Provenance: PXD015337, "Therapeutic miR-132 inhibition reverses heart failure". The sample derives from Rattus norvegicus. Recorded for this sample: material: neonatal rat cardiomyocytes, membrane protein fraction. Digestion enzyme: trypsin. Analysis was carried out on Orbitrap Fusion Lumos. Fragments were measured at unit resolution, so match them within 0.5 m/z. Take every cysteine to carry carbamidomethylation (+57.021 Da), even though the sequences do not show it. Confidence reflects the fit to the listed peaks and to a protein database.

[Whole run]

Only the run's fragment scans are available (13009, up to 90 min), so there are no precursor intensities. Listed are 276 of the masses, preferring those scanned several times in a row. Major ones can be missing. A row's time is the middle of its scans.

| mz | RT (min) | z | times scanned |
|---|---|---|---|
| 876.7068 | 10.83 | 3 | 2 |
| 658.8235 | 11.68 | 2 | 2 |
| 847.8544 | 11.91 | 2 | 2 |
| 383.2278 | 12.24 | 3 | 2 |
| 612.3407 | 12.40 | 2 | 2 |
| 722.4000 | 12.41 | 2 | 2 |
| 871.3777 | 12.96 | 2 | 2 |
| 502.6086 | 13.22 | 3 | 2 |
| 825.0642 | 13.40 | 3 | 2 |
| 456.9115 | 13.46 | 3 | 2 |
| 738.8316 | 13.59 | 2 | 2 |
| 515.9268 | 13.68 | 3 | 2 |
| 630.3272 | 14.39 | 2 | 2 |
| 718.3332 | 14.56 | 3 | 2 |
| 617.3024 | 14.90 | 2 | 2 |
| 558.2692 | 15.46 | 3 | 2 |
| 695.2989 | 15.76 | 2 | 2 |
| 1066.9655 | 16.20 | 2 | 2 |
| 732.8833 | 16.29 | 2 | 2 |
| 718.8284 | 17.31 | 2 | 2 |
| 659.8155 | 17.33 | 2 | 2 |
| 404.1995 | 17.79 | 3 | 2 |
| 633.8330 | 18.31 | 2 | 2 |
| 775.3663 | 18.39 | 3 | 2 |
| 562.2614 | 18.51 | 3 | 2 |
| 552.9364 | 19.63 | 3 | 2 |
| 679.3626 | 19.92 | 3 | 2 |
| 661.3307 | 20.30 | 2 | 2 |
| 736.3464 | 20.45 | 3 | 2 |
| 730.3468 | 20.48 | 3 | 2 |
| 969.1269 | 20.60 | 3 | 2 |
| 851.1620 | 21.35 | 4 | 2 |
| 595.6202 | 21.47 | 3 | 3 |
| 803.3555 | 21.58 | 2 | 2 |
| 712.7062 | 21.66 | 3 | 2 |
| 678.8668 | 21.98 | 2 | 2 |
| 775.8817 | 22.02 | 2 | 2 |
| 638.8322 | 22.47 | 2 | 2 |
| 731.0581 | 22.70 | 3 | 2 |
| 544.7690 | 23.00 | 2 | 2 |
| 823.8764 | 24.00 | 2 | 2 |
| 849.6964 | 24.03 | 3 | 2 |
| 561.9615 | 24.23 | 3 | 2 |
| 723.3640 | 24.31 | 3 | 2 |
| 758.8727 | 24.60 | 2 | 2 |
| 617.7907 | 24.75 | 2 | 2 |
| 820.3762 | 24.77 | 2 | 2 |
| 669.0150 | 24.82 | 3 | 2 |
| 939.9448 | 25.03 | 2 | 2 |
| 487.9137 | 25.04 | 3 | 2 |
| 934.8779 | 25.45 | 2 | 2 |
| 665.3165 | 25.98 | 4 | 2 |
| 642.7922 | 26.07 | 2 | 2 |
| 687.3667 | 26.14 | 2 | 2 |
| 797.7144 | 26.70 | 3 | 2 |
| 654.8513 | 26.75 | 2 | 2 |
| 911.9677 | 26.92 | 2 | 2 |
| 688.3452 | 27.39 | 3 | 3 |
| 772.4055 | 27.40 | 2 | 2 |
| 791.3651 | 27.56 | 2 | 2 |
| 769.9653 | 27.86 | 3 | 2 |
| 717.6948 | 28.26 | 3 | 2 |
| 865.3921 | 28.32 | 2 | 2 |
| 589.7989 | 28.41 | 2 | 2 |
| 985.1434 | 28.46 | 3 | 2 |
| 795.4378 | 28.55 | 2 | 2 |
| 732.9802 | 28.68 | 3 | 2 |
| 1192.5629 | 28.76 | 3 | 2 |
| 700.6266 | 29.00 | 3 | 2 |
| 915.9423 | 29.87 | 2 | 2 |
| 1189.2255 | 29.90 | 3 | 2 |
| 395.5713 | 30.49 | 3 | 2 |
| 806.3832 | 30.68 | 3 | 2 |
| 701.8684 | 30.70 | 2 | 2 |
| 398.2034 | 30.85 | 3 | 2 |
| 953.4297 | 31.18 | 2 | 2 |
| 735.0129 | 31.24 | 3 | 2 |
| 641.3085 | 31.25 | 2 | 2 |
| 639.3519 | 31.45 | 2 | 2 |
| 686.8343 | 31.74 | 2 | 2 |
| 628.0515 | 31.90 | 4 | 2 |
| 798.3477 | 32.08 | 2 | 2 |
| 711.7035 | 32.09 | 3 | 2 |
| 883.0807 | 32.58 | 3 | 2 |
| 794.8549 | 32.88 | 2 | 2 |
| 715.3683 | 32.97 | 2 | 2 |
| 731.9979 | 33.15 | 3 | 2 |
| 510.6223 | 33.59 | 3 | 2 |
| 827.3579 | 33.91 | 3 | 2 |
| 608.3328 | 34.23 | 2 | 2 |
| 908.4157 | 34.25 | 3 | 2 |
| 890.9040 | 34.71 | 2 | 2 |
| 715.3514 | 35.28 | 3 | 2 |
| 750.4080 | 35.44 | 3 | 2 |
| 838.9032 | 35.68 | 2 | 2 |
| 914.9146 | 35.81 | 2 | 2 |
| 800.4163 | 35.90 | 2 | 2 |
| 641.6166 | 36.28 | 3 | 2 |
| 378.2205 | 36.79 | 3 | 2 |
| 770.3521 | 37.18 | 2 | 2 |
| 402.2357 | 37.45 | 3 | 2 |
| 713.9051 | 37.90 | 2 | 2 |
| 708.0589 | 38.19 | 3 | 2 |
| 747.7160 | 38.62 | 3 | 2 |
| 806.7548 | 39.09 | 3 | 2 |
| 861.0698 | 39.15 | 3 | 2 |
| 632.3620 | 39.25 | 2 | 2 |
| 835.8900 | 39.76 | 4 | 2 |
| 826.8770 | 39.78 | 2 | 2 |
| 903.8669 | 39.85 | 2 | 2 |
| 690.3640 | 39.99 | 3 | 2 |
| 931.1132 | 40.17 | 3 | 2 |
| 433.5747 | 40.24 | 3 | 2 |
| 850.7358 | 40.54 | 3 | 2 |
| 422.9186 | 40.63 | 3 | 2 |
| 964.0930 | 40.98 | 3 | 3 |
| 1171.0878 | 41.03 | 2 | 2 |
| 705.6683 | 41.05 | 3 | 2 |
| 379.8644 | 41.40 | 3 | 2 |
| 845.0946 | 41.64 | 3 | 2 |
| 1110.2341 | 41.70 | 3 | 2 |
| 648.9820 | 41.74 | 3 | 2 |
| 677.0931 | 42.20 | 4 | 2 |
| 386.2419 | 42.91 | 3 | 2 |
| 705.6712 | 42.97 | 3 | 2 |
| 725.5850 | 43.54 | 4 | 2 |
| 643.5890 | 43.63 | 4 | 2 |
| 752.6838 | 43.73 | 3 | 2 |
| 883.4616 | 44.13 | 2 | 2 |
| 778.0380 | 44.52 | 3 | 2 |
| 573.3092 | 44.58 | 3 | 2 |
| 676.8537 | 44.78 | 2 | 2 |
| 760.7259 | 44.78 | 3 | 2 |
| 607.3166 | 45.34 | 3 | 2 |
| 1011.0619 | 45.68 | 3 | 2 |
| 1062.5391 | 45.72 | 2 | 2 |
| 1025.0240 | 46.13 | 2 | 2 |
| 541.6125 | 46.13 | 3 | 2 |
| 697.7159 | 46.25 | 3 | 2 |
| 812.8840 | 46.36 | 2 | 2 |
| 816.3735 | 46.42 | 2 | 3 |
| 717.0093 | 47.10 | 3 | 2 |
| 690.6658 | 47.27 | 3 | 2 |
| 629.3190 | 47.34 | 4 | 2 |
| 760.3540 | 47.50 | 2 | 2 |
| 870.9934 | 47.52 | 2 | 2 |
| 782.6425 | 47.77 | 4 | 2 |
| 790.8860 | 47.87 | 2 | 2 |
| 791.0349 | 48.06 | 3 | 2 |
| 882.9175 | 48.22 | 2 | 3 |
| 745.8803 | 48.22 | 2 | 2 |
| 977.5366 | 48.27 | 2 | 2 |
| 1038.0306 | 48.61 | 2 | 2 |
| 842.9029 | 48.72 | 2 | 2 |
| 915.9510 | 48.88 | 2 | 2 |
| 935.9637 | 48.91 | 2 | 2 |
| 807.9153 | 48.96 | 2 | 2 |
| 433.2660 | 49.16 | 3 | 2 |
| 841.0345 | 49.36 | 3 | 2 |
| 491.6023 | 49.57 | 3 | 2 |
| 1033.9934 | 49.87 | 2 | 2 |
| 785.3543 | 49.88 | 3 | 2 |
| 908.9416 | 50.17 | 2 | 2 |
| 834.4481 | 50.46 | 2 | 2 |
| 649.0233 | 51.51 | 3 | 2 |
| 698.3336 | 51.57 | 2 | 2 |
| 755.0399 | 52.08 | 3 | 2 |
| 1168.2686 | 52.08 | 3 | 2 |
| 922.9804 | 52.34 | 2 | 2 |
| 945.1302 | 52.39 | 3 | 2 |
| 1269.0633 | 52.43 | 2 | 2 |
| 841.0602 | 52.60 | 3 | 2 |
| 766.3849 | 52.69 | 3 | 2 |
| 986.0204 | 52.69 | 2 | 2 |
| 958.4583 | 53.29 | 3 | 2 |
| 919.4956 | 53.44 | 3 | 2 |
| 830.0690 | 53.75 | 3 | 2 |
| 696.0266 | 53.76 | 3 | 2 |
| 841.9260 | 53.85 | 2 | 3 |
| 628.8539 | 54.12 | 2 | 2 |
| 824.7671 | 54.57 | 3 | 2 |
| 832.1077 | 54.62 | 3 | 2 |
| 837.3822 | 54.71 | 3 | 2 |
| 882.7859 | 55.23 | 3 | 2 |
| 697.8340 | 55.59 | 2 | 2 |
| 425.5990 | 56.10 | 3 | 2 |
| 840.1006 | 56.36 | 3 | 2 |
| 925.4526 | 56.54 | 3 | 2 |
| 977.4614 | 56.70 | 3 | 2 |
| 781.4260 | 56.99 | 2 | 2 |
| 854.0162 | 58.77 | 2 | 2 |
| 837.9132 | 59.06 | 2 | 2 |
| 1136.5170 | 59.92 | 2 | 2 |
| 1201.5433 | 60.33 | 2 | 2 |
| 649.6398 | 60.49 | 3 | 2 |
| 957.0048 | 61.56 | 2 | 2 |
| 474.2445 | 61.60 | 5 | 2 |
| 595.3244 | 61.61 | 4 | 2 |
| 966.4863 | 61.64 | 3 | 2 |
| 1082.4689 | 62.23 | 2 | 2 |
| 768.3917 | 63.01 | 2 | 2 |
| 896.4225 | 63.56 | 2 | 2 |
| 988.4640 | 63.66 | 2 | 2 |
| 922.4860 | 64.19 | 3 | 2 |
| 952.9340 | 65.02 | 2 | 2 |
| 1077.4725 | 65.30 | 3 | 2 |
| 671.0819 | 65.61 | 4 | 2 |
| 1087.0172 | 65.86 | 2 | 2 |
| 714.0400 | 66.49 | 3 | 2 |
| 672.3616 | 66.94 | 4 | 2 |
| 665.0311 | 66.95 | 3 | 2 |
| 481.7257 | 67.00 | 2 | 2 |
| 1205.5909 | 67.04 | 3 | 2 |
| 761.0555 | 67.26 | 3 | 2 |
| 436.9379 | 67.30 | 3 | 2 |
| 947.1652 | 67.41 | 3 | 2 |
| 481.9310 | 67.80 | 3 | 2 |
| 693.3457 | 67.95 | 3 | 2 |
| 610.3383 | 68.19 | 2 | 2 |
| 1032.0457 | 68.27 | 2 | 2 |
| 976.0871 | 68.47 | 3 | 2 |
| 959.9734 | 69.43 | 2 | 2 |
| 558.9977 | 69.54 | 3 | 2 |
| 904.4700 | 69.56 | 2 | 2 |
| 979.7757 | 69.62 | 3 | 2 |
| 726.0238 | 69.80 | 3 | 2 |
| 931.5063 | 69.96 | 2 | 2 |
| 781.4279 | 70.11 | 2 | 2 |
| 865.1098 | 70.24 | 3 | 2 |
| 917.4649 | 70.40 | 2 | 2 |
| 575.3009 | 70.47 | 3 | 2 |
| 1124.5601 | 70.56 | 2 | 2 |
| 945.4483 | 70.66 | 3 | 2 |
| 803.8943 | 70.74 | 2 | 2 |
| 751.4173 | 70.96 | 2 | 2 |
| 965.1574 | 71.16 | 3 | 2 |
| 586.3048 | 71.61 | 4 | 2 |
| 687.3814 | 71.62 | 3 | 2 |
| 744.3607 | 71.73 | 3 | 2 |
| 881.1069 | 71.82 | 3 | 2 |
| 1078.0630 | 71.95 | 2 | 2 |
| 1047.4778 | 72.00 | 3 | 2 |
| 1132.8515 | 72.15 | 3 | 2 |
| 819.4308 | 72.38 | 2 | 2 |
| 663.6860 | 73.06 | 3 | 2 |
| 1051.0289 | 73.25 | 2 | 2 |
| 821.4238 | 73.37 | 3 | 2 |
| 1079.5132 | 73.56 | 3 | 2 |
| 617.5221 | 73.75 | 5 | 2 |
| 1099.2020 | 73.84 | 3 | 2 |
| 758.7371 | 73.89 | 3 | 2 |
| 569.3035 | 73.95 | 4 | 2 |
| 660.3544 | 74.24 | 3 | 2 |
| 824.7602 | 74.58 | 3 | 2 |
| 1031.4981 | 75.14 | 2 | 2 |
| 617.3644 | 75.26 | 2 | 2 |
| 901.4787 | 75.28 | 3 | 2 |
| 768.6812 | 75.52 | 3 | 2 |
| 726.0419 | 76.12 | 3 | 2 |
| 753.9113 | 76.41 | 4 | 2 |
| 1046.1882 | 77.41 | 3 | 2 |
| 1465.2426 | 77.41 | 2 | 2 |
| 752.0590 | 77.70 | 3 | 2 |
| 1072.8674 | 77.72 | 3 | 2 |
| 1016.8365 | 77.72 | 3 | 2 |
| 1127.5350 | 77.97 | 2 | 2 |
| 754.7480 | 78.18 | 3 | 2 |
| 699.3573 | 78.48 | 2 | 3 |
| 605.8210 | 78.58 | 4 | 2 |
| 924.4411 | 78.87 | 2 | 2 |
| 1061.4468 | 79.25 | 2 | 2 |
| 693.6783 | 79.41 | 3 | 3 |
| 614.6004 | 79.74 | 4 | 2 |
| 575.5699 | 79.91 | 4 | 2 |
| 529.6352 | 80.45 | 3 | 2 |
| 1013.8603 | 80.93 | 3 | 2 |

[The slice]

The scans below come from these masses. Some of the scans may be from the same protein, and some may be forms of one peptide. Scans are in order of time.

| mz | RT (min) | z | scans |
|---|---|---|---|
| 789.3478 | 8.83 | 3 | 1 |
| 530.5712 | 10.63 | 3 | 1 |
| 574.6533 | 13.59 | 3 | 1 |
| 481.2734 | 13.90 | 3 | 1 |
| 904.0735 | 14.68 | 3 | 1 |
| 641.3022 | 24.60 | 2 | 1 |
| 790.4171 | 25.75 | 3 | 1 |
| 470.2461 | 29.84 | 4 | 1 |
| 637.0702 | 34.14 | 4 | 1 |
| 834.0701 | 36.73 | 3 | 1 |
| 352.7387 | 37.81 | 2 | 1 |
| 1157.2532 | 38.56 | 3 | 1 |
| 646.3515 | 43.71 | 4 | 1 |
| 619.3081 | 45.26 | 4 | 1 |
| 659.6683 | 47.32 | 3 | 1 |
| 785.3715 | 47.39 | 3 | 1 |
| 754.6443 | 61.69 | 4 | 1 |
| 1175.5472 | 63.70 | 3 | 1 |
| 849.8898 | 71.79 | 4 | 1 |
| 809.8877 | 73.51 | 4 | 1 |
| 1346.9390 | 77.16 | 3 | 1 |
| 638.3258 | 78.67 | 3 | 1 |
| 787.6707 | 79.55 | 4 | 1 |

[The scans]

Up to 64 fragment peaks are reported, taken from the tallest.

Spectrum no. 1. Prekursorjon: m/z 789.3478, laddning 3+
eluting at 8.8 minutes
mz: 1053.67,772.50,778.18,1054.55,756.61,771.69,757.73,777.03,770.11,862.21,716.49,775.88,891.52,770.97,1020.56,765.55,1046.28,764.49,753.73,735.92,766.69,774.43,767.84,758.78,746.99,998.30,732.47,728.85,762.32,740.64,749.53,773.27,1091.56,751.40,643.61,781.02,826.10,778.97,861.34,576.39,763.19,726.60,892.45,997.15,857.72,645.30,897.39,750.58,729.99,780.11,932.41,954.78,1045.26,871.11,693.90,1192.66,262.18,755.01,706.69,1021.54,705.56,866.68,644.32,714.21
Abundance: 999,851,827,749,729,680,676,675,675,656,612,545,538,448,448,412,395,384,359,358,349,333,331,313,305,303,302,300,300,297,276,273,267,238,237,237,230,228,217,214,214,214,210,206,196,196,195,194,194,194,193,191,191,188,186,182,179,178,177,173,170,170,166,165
Proposed sequence: RMQNNSAENETAEGEEKGESR
P(correct): 0.99
Fragment matches: 262.18 = y(2) +SR, 576.39 = y(5) +KGE, 705.56 = y(6) +E, 891.52 = y(8) +GE, 1020.56 = y(9) +E, 1091.56 = y(10) +A, 1192.66 = y(11) +T, 862.21 = y(16)^2, 693.90 = y(19)^3 +QNN, 644.32 = b(5), 1045.26 = b(9), 714.21 = b(6)-NH3, 892.45 = y(8) isotope, 1021.54 = y(9) isotope

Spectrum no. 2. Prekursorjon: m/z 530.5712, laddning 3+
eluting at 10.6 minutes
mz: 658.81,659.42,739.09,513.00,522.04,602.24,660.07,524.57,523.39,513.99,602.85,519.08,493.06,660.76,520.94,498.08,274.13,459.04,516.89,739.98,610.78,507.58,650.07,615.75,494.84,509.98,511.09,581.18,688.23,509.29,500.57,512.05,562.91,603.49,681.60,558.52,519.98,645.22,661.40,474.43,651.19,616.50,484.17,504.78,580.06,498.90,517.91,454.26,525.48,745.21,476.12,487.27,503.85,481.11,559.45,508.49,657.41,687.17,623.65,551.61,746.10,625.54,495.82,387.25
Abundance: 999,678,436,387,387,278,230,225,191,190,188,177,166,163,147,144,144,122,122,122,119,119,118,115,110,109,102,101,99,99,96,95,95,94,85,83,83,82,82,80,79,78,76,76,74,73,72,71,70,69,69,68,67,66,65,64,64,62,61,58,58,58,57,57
Proposed sequence: LCLSEHSSDDDRR
P(correct): 0.99
Fragment matches: 558.52 = y(9)^2, 602.24 = y(10)^2 +S, 658.81 = y(11)^2 +L, 739.09 = y(12)^2 +C, 524.57 = prec-H2O^3

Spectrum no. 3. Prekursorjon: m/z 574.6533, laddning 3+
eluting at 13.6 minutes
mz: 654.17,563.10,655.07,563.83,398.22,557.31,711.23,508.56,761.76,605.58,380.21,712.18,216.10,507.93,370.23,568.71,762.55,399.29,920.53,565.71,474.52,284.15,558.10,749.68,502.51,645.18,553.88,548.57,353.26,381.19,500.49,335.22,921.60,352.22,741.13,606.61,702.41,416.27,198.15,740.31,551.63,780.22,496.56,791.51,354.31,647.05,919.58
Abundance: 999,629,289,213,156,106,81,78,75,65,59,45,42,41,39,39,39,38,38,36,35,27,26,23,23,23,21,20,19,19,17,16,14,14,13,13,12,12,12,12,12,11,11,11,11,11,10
Proposed sequence: NALVLYSKLRQTCR
P(correct): 0.90
Fragment matches: 398.22 = b(4), 654.17 = y(10)-H2O^2, 380.21 = b(4)-H2O, 370.23 = a(4), 568.71 = prec-H2O^3, 381.19 = b(4)-H2O isotope, 399.29 = b(4) isotope

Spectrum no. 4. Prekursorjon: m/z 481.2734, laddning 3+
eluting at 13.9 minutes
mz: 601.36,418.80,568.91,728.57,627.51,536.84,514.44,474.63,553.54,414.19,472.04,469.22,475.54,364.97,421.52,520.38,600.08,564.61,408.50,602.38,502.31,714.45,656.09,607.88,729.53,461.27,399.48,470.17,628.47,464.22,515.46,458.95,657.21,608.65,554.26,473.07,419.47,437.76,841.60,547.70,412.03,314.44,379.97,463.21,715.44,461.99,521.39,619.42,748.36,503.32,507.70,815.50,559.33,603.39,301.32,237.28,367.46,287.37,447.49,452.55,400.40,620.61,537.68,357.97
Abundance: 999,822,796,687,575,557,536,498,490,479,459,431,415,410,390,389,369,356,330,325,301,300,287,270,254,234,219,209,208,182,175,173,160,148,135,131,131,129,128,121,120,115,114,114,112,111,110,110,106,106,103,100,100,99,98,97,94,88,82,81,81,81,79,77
Proposed sequence: RGCAGVITLNRPK
P(correct): 0.99
Fragment matches: 400.40 = y(3) +RPK, 514.44 = y(4) +N, 627.51 = y(5) +L, 728.57 = y(6) +T, 364.97 = y(6)^2, 841.60 = y(7) +I, 421.52 = y(7)^2, 502.31 = b(5), 601.36 = b(6) +V, 301.32 = b(6)^2, 714.45 = b(7) +I, 357.97 = b(7)^2, 815.50 = b(8) +T, 408.50 = b(8)^2, 600.08 = b(11)^2 +LNR, 399.48 = b(8)-H2O^2, 314.44 = y(5)^2 or y(8)^3, 503.32 = b(5) isotope, 515.46 = y(4) isotope, 602.38 = b(6) isotope, 628.47 = y(5) isotope, 715.44 = b(7) isotope, 729.53 = y(6) isotope

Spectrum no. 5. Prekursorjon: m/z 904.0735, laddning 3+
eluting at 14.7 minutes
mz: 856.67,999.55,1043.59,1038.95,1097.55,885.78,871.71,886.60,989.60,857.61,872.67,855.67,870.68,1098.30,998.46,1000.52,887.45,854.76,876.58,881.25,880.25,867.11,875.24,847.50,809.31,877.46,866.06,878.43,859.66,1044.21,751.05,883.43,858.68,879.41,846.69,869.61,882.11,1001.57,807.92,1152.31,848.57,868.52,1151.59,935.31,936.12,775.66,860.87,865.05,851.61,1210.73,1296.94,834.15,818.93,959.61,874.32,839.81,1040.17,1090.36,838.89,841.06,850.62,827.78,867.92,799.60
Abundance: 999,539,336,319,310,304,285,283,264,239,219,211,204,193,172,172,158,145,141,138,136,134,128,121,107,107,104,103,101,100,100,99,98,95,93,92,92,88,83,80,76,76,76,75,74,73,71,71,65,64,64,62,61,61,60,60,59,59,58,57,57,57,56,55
Proposed sequence: RQQQETVEPGGPGGGASDTGGPDGGGGER
P(correct): 0.90
Fragment matches: 959.61 = y(11), 751.05 = y(18)^2, 807.92 = y(20)^2 +GG, 856.67 = y(21)^2 +P, 999.55 = b(8), 1210.73 = b(11) +PGG, 775.66 = b(16)^2, 818.93 = b(17)^2 +S, 876.58 = b(18)^2 +D, 1000.52 = b(8) isotope

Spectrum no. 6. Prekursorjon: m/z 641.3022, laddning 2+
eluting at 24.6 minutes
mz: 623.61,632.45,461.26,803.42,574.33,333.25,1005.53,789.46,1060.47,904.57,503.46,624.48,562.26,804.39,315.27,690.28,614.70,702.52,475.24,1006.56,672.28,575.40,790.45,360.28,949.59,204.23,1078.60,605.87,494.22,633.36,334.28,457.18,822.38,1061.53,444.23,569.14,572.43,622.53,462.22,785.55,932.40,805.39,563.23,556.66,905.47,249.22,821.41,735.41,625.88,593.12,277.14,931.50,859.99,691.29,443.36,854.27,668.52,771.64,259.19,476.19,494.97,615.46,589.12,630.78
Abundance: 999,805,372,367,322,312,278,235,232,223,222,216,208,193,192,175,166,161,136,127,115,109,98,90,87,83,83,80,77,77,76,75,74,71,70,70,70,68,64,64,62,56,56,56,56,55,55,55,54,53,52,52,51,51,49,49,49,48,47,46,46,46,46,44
Proposed sequence: EFTDSQLQEGK
P(correct): 0.99
Fragment matches: 204.23 = y(2) +GK, 333.25 = y(3) +E, 461.26 = y(4) +Q, 574.33 = y(5) +L, 702.52 = y(6) +Q, 789.46 = y(7) +S, 904.57 = y(8) +D, 1005.53 = y(9) +T, 503.46 = y(9)^2, 277.14 = b(2) +EF, 821.41 = b(7), 949.59 = b(8) +Q, 1078.60 = b(9) +E, 315.27 = y(3)-H2O, 443.36 = y(4)-H2O, 259.19 = b(2)-H2O, 360.28 = b(3)-H2O, 475.24 = b(4)-H2O, 562.26 = b(5)-H2O, 690.28 = b(6)-H2O, 803.42 = b(7)-H2O, 931.50 = b(8)-H2O, 932.40 = b(8)-NH3, 1060.47 = b(9)-H2O, 249.22 = a(2), 632.45 = prec-H2O^2, 462.22 = y(4) isotope, 563.23 = b(5)-H2O isotope, 575.40 = y(5) isotope, 790.45 = y(7) isotope, 905.47 = y(8) isotope, 1006.56 = y(9) isotope

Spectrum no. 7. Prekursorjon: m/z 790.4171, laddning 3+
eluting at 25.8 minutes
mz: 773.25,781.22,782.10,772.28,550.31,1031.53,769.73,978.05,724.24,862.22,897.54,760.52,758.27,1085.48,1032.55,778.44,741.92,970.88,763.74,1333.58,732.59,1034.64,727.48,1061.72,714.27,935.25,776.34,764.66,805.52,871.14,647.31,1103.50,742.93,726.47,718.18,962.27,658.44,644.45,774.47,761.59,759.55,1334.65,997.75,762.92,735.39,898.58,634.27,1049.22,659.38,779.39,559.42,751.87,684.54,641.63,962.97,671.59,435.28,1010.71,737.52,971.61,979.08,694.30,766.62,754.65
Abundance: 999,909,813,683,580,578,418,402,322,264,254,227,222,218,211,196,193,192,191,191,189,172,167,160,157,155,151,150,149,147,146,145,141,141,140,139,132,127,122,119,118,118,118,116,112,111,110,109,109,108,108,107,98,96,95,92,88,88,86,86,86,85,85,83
Proposed sequence: SLTQAKEESEKQLHLAEAQTK
P(correct): 0.99
Fragment matches: 647.31 = y(6), 760.52 = y(7) +L, 897.54 = y(8) +H, 1010.71 = y(9) +L, 634.27 = y(11)^2 +KQ, 871.14 = y(15)^2, 935.25 = y(16)^2 +K, 970.88 = y(17)^2 +A, 1034.64 = y(18)^2 +Q, 758.27 = b(7), 1103.50 = b(10) +ESE, 805.52 = b(14)^2, 997.75 = b(18)^2, 1061.72 = b(19)^2 +Q, 741.92 = y(13)^2 or b(20)^3, 862.22 = b(15)^2 or y(15)-H2O^2, 1085.48 = y(19)^2 or b(10)-H2O, 761.59 = y(7) isotope, 898.58 = y(8) isotope

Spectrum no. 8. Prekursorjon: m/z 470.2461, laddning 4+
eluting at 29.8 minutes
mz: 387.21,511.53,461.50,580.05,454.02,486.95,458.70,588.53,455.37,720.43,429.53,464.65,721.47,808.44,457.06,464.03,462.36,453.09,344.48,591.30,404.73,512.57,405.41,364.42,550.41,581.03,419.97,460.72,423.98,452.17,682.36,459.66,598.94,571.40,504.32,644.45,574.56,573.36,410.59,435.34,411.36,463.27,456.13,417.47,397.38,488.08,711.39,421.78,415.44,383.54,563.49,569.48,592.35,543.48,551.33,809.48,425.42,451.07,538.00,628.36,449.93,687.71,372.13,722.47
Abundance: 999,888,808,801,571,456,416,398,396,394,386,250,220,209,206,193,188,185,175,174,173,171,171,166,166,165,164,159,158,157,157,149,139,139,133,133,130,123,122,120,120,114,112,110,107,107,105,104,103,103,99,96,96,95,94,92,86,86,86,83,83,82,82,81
Proposed sequence: RIFSSEHDIFRESVR
P(correct): 0.99
Fragment matches: 454.02 = y(7)^2, 511.53 = y(8)^2 +D, 580.05 = y(9)^2 +H, 387.21 = y(9)^3, 644.45 = y(10)^2 +E, 504.32 = b(4), 591.30 = b(5) +S, 720.43 = b(6) +E, 429.53 = b(7)^2 +H, 486.95 = b(8)^2 +D, 543.48 = b(9)^2 +I, 721.47 = b(6) isotope

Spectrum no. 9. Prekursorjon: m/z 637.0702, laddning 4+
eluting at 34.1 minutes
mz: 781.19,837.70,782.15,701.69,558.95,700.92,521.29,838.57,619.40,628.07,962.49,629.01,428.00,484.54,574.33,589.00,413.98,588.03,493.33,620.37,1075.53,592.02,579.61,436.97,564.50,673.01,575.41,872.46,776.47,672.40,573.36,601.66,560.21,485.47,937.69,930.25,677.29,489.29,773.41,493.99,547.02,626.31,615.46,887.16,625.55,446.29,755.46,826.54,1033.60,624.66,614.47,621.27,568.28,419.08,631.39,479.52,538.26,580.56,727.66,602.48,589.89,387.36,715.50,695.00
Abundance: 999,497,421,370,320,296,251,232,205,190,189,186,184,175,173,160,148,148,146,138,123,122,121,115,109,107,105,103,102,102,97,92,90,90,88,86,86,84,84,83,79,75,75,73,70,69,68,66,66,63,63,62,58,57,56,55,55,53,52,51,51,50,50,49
Proposed sequence: SAKEQGATVLCGGEPYAPEDPKLK
P(correct): 0.90
Fragment matches: 826.54 = y(7), 413.98 = y(7)^2, 579.61 = y(10)^2 +PYA, 700.92 = y(13)^2 +GGE, 781.19 = y(14)^2 +C, 837.70 = y(15)^2 +L, 558.95 = y(15)^3, 887.16 = y(16)^2 +V, 937.69 = y(17)^2 +T, 773.41 = b(8), 387.36 = b(8)^2, 872.46 = b(9) +V, 436.97 = b(9)^2, 493.33 = b(10)^2 +L, 695.00 = b(14)^2, 755.46 = b(8)-H2O, 573.36 = b(11)^2 or a(6), 672.40 = b(7) or y(12)^2

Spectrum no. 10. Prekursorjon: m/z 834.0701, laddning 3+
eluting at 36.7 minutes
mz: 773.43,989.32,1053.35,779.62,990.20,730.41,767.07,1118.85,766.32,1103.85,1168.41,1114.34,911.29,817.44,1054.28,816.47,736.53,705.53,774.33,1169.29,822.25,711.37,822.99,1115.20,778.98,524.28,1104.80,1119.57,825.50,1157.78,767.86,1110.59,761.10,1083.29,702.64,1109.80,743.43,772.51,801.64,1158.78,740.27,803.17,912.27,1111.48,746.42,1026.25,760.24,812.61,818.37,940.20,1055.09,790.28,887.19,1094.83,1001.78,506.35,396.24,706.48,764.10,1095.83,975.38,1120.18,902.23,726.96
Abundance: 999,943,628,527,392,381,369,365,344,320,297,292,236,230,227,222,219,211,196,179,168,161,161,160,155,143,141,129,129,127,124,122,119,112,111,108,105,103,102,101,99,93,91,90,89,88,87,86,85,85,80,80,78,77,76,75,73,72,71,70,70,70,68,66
Proposed sequence: VSSPGSRPPIHTTTEDSAGVQTEF
P(correct): 0.90
Fragment matches: 396.24 = y(3) +TEF, 524.28 = y(4) +Q, 1114.34 = y(21)^2, 1157.78 = y(22)^2 +S, 911.29 = b(18)^2, 989.32 = b(20)^2 +GV, 1053.35 = b(21)^2 +Q, 702.64 = b(21)^3, 1103.85 = b(22)^2 +T, 1168.41 = b(23)^2 +E, 506.35 = y(4)-H2O, 822.99 = b(16)-H2O^2

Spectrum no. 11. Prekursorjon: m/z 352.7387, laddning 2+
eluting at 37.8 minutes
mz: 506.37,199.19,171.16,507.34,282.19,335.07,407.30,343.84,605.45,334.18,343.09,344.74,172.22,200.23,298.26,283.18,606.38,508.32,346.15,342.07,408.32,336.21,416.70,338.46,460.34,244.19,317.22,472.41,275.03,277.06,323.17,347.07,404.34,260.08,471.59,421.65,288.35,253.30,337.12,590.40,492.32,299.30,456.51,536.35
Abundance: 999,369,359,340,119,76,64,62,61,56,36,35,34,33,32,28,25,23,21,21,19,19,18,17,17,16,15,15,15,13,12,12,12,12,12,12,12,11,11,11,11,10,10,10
Proposed sequence: no peptide assigned

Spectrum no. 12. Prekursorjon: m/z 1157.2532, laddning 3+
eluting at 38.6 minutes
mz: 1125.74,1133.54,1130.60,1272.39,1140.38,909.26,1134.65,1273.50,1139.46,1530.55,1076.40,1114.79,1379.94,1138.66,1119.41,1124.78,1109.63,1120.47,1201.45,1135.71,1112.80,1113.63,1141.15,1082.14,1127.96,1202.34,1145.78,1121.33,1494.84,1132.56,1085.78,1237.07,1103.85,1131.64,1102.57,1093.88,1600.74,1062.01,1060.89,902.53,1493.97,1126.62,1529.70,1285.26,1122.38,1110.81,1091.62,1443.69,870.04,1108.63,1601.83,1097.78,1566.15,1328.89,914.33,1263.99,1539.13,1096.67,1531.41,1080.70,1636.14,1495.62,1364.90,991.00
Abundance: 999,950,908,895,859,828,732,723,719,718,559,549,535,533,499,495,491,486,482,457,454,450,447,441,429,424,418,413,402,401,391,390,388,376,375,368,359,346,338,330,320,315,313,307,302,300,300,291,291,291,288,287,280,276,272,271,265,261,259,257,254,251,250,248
Proposed sequence: QAAAAATQTIAASQNAAISNKNPSAQQQLVQSCK
P(correct): 0.90
Fragment matches: 1093.88 = y(20)^2, 1201.45 = y(22)^2 +SQ, 1237.07 = y(23)^2 +A, 1272.39 = y(24)^2 +A, 1328.89 = y(25)^2 +I, 1443.69 = y(27)^2 +QT, 1493.97 = y(28)^2 +T, 1600.74 = y(31)^2 +AAA, 1636.14 = y(32)^2 +A, 1114.79 = y(33)^3 +A, 1097.78 = b(23)^2, 1539.13 = b(31)^2

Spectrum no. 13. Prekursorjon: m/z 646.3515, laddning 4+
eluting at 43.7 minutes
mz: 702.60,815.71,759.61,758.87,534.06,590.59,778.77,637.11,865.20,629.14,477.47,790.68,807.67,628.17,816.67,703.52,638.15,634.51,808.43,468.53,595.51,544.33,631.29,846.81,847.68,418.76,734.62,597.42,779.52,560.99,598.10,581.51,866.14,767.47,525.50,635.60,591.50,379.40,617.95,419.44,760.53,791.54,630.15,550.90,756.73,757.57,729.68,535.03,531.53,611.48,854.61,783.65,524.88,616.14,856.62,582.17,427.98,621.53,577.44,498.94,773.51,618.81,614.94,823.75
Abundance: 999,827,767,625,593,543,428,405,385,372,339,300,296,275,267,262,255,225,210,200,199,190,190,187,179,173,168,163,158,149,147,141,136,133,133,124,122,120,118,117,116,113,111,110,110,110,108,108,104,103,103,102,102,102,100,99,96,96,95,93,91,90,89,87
Proposed sequence: RLVGQGATAVLLDVPNSEGETEAKK
P(correct): 0.90
Fragment matches: 702.60 = y(13)^2, 758.87 = y(14)^2 +L, 815.71 = y(15)^2 +L, 865.20 = y(16)^2 +V, 611.48 = b(6), 854.61 = b(9) +ATA, 427.98 = b(9)^2, 477.47 = b(10)^2 +V, 534.06 = b(11)^2 +L, 590.59 = b(12)^2 +L

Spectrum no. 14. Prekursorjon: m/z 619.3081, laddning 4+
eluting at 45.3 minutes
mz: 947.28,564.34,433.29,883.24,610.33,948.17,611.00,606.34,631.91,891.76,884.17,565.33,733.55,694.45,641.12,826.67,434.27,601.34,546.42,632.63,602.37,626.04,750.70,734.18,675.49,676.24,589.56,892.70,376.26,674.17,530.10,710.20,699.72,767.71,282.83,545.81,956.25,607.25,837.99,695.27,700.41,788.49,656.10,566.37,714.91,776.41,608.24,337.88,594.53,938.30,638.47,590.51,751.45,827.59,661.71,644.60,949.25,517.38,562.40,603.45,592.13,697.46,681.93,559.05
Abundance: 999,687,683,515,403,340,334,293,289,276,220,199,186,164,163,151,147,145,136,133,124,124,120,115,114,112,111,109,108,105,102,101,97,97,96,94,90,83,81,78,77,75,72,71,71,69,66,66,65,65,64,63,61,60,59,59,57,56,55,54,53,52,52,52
Proposed sequence: EFTDSQLQEGKHVIGLQMGSNR
P(correct): 0.99
Fragment matches: 376.26 = y(3) +SNR, 433.29 = y(4) +G, 564.34 = y(5) +M, 282.83 = y(5)^2, 606.34 = y(11)^2, 733.55 = y(20)^3, 750.70 = b(13)^2, 956.25 = b(17)^2, 767.71 = b(21)^3, 632.63 = b(11)^2 or y(17)^3, 434.27 = y(4) isotope, 565.33 = y(5) isotope

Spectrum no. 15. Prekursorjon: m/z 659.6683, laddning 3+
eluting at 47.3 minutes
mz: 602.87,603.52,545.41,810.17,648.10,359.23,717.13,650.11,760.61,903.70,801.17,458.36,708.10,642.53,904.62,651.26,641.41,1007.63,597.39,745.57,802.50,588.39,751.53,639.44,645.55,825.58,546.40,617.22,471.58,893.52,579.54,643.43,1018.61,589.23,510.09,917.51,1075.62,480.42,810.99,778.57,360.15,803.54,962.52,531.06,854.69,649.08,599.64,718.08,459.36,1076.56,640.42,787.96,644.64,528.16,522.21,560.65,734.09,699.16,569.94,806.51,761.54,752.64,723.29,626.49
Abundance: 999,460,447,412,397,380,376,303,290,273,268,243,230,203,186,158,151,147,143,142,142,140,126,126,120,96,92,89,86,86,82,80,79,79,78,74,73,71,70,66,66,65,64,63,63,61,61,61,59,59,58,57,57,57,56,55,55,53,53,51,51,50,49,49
Proposed sequence: QKEFDPTITDGSLSVPSR
P(correct): 0.99
Fragment matches: 359.23 = y(3) +PSR, 458.36 = y(4) +V, 545.41 = y(5) +S, 802.50 = y(8) +GSL, 917.51 = y(9) +D, 1018.61 = y(10) +T, 510.09 = y(10)^2, 531.06 = b(9)^2, 588.39 = b(10)^2 +D, 717.13 = b(13)^2 +GSL, 760.61 = b(14)^2 +S, 810.17 = b(15)^2 +V, 641.41 = y(6)-NH3, 579.54 = b(10)-H2O^2, 708.10 = b(13)-H2O^2, 751.53 = b(14)-H2O^2, 801.17 = b(15)-H2O^2, 745.57 = y(7) or b(6), 360.15 = y(3) isotope, 546.40 = y(5) isotope, 803.54 = y(8) isotope

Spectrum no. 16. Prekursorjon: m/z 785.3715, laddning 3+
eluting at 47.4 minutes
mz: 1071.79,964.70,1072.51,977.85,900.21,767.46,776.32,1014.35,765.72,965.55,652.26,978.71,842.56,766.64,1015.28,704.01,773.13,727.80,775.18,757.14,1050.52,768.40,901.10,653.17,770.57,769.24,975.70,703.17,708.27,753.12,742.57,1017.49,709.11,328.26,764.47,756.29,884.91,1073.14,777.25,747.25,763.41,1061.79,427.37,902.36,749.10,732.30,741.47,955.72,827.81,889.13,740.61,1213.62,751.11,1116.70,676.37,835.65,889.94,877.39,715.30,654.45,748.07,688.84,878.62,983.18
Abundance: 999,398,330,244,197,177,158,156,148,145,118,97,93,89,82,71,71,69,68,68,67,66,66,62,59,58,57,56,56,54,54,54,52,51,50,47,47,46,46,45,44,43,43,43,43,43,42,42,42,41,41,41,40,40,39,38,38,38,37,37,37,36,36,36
Proposed sequence: LVDVEDMNYQAAKGEGEVCVK
P(correct): 0.90
Fragment matches: 877.39 = y(8), 842.56 = y(15)^2, 900.21 = y(16)^2 +D, 964.70 = y(17)^2 +E, 1014.35 = y(18)^2 +V, 1071.79 = y(19)^2 +D, 328.26 = b(3) +LVD, 427.37 = b(4) +V

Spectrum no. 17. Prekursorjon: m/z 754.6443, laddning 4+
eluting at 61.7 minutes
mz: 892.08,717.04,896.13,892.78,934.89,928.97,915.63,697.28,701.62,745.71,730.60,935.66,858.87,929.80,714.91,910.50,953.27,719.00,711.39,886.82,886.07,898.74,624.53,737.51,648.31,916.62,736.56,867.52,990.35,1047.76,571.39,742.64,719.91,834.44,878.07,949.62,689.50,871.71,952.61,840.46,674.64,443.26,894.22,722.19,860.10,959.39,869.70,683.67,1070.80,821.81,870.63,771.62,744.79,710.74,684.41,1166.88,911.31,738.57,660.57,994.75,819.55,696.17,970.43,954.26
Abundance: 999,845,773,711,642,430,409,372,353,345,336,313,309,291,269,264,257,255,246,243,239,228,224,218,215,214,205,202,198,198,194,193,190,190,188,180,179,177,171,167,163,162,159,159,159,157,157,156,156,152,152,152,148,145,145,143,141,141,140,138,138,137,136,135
Proposed sequence: TLQPNSLLEEEHVREVATDGLLQGNPR
P(correct): 0.90
Fragment matches: 443.26 = y(4), 571.39 = y(5) +Q, 684.41 = y(6) +L, 717.04 = y(19)^3, 892.08 = y(24)^3, 934.89 = y(25)^3 +Q, 867.52 = b(8), 745.71 = b(13)^2, 1166.88 = b(21)^2, 858.87 = b(23)^3 +LQ, 915.63 = b(25)^3 +GN

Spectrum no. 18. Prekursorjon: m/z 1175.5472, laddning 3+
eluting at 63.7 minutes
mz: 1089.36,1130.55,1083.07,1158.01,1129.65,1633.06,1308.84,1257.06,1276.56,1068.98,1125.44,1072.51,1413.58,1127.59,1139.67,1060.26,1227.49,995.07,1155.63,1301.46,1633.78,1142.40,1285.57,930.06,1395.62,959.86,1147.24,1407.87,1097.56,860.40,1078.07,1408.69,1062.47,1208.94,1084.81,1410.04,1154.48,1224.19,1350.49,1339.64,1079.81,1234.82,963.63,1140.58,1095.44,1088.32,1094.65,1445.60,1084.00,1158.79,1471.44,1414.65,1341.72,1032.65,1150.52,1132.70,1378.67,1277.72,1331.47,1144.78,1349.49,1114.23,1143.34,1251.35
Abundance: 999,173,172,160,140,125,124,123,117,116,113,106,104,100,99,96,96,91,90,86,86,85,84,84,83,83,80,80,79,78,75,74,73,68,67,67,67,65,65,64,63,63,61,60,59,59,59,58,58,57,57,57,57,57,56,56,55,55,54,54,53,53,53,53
Proposed sequence: LFPGGLDQKDMHGDSEYNIMFGPDICGPGTKK
P(correct): 0.90
Fragment matches: 860.40 = y(8), 1072.51 = y(10) +PD, 1129.65 = y(11) +G, 1276.56 = y(12) +F, 1413.58 = y(25)^2, 1633.06 = y(30)^2, 1339.64 = b(12), 1125.44 = b(20)^2, 1378.67 = b(13)-H2O, 1227.49 = y(22)^2 or b(22)^2, 1277.72 = y(12) isotope

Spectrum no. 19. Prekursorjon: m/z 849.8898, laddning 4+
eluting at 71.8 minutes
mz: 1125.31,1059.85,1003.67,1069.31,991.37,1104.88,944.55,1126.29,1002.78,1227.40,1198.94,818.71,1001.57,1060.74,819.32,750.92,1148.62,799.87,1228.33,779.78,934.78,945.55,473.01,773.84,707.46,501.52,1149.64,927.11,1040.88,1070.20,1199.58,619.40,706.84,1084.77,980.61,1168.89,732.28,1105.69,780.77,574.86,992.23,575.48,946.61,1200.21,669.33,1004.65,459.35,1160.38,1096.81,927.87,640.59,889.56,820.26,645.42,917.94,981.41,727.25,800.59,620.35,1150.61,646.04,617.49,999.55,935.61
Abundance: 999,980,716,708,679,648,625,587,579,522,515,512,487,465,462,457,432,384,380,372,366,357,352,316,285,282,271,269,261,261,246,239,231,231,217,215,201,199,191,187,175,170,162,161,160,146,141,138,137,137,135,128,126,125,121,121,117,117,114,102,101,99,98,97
Compared with scan 18, this peptide measures about 128.09 Da lighter. Shared peaks include that scan's b(20)^2. Shifted by that mass: scan 18's y(8) to 732.28 (y(7) here), y(10) to 944.55 (y(9) here), y(11) to 1001.57 (y(10) here), y(12) to 1148.62 (y(11) here).
Proposed sequence: LFPGGLDQKDMHGDSEYNIMFGPDICGPGTK
P(correct): 0.90
Fragment matches: 459.35 = y(5), 619.40 = y(6) +C, 732.28 = y(7) +I, 944.55 = y(9) +PD, 473.01 = y(9)^2, 1001.57 = y(10) +G, 501.52 = y(10)^2, 1148.62 = y(11) +F, 574.86 = y(11)^2, 640.59 = y(12)^2 +M, 669.33 = b(18)^3, 1059.85 = b(19)^2 +I, 1125.31 = b(20)^2 +M, 1198.94 = b(21)^2 +F, 1227.40 = b(22)^2 +G, 818.71 = b(22)^3, 927.11 = b(25)^3 +PDI, 620.35 = y(6) isotope, 945.55 = y(9) isotope, 1149.64 = y(11) isotope

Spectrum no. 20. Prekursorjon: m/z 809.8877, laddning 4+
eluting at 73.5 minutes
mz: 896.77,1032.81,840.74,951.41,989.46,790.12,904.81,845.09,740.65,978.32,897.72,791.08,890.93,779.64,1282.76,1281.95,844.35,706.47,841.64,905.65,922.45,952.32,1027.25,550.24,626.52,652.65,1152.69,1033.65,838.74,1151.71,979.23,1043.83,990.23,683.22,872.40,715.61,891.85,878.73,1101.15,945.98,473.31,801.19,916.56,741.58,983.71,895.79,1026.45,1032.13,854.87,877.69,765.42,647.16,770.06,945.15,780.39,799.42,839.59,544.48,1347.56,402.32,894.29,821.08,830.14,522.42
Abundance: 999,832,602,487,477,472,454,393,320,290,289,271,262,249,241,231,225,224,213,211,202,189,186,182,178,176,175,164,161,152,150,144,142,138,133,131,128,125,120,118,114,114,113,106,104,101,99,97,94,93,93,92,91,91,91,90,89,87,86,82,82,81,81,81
Proposed sequence: AAEDYGVTKTDMFQTVDLFEGKDMAAVQR
P(correct): 0.99
Fragment matches: 402.32 = y(3) +VQR, 473.31 = y(4) +A, 544.48 = y(5) +A, 626.52 = y(11)^2, 740.65 = y(13)^2 +DL, 790.12 = y(14)^2 +V, 840.74 = y(15)^2 +T, 904.81 = y(16)^2 +Q, 978.32 = y(17)^2 +F, 652.65 = y(17)^3, 1043.83 = y(18)^2 +M, 1101.15 = y(19)^2 +D, 877.69 = y(23)^3, 896.77 = y(24)^3 +G, 989.46 = y(26)^3 +DY, 550.24 = b(5), 706.47 = b(7) +GV, 1282.76 = b(12), 715.61 = b(13)^2 +F, 779.64 = b(14)^2 +Q, 830.14 = b(15)^2 +T, 1281.95 = b(23)^2, 821.08 = b(15)-H2O^2

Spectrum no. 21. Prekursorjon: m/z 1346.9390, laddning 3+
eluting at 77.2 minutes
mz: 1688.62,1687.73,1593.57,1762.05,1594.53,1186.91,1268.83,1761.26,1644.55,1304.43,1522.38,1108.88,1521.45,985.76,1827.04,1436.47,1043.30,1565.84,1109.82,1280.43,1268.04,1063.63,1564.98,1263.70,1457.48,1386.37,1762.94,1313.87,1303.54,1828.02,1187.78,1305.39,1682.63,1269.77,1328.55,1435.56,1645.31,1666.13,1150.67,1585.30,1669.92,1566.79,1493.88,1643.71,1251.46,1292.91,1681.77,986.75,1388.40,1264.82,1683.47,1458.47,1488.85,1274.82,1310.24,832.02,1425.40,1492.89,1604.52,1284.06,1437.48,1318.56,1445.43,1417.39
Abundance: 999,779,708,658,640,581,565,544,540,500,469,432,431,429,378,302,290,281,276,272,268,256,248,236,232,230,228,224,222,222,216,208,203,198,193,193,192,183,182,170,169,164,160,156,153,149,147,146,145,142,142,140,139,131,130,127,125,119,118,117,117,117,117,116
Proposed sequence: LSGQMFSTGSGN(+0.98)TYAYGVMDSGYRQDLSPEEAYDLAR selected as M+1
P(correct): 0.85
Fragment matches: 1063.63 = y(9), 1150.67 = y(10) +S, 1263.70 = y(11) +L, 832.02 = y(14)^2 +RQD, 985.76 = y(17)^2 +SGY, 1043.30 = y(18)^2 +D, 1108.88 = y(19)^2 +M, 1186.91 = y(21)^2 +GV, 1268.04 = y(22)^2 +Y, 1303.54 = y(23)^2 +A, 1521.45 = y(27)^2, 1593.57 = y(29)^2 +GS, 1644.55 = y(30)^2 +T, 1687.73 = y(31)^2 +S, 1761.26 = y(32)^2 +F, 1827.04 = y(33)^2 +M, 1388.40 = b(26)^2, 1666.13 = b(31)^2, 1251.46 = b(13)-H2O, 1435.56 = y(25)^2 or b(27)-H2O^2, 1264.82 = y(11) isotope

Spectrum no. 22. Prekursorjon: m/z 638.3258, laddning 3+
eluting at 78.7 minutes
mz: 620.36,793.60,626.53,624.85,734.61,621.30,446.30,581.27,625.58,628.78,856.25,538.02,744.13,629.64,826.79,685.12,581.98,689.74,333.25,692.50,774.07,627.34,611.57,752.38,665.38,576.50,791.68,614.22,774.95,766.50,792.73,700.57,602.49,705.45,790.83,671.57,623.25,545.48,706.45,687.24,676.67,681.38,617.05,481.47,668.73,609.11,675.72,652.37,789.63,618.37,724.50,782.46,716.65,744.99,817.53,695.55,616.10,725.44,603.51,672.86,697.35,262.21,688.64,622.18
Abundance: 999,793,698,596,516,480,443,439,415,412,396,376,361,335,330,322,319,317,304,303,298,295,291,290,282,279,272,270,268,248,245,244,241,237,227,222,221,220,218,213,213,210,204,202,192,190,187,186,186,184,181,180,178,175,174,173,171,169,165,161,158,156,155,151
Proposed sequence: AMTTFLSSLGAQCVIASR
P(correct): 0.99
Fragment matches: 262.21 = y(2) +SR, 333.25 = y(3) +A, 446.30 = y(4) +I, 545.48 = y(5) +V, 705.45 = y(6) +C, 481.47 = y(9)^2 +GAQ, 538.02 = y(10)^2 +L, 581.27 = y(11)^2 +S, 624.85 = y(12)^2 +S, 681.38 = y(13)^2 +L, 856.25 = y(16)^2 +TTF, 665.38 = b(6), 752.38 = b(7) +S, 685.12 = b(13)^2, 734.61 = b(14)^2 +V, 790.83 = b(15)^2 +I, 826.79 = b(16)^2 +A

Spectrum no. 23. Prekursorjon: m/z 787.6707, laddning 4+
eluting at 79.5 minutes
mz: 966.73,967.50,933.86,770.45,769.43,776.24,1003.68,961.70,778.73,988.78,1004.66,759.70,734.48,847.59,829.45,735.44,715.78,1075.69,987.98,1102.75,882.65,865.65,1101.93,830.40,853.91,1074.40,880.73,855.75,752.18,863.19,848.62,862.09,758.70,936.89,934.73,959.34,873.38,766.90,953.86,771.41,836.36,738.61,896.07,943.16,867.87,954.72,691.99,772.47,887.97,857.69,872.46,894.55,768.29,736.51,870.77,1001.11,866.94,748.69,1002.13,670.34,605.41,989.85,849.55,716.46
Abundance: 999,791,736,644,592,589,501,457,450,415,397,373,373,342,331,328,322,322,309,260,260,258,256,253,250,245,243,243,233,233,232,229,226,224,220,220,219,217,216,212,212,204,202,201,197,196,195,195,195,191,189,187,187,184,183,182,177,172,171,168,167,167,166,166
Proposed sequence: LHVLEEELLALKSPSAEDVAGVLESYHAK
P(correct): 0.99
Fragment matches: 605.41 = y(5), 734.48 = y(6) +E, 847.59 = y(7) +L, 1003.68 = y(9) +GV, 880.73 = y(17)^2, 1001.11 = y(19)^2 +LK, 933.86 = y(26)^3, 966.73 = y(27)^3 +V, 738.61 = b(13)^2, 987.98 = b(18)^2, 1101.93 = b(21)^2 +VAG, 848.62 = y(7) isotope, 1004.66 = y(9) isotope

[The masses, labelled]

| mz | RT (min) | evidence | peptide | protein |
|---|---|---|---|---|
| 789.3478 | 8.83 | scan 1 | RMQNNSAENETAEGEEKGESR | Cald1 |
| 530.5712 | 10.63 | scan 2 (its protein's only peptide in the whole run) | LCLSEHSSDDDRR | Reck (rests on one peptide) |
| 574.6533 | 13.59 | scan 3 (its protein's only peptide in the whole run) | NALVLYSKLRQTCR | Helb (rests on one peptide) |
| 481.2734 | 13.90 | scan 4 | RGCAGVITLNRPK | Hibch |
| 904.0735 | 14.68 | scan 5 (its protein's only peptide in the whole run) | RQQQETVEPGGPGGGASDTGGPDGGGGER | Ring1 (rests on one peptide) |
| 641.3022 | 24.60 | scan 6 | EFTDSQLQEGK | Tagln |
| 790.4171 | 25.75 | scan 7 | SLTQAKEESEKQLHLAEAQTK | Rrbp1 |
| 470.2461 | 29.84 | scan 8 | RIFSSEHDIFRESVR | Acadl |
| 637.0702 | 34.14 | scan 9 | SAKEQGATVLCGGEPYAPEDPKLK | Aldh9a1 |
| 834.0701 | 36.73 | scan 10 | VSSPGSRPPIHTTTEDSAGVQTEF | Niban2 |
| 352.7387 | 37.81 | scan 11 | unassigned | - |
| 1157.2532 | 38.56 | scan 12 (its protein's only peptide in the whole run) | QAAAAATQTIAASQNAAISNKNPSAQQQLVQSCK | Tln2 (rests on one peptide) |
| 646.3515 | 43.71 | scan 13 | RLVGQGATAVLLDVPNSEGETEAKK | Hsd17b10 |
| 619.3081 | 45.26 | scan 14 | EFTDSQLQEGKHVIGLQMGSNR | Tagln |
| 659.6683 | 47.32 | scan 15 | QKEFDPTITDGSLSVPSR | Cald1 |
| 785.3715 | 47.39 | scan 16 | LVDVEDMNYQAAKGEGEVCVK | Acsl1 |
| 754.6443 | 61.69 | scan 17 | TLQPNSLLEEEHVREVATDGLLQGNPR | Fkbp15 |
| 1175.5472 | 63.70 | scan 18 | LFPGGLDQKDMHGDSEYNIMFGPDICGPGTKK | Calr |
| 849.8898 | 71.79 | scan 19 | LFPGGLDQKDMHGDSEYNIMFGPDICGPGTK | Calr |
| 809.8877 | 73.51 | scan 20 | AAEDYGVTKTDMFQTVDLFEGKDMAAVQR | Tagln |
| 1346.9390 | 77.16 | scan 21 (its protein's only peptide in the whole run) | LSGQMFSTGSGN(+0.98)TYAYGVMDSGYRQDLSPEEAYDLAR selected as M+1 | Psmb8 (rests on one peptide) |
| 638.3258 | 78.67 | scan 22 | AMTTFLSSLGAQCVIASR | Decr1 |
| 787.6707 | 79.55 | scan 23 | LHVLEEELLALKSPSAEDVAGVLESYHAK | Hibch |

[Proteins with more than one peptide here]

- Scans 1 and 15: 2 peptides of Non-muscle caldesmon (Cald1, Q62736). These scans cover residues 112-150 of its 531 residues.
- Scans 4 and 23: 2 peptides of 3-hydroxyisobutyryl-CoA hydrolase, mitochondrial (Hibch, Q5XIE6). These scans cover residues 42-54 and 221-249 of its 385 residues.
- Scans 6, 14 and 20: 3 peptides of Transgelin (Tagln, P31232). These scans cover residues 100-128 and 162-183 of its 201 residues.
- Scans 18 and 19: 2 peptides of Calreticulin (Calr, P18418). These scans cover residues 112-143 of its 416 residues.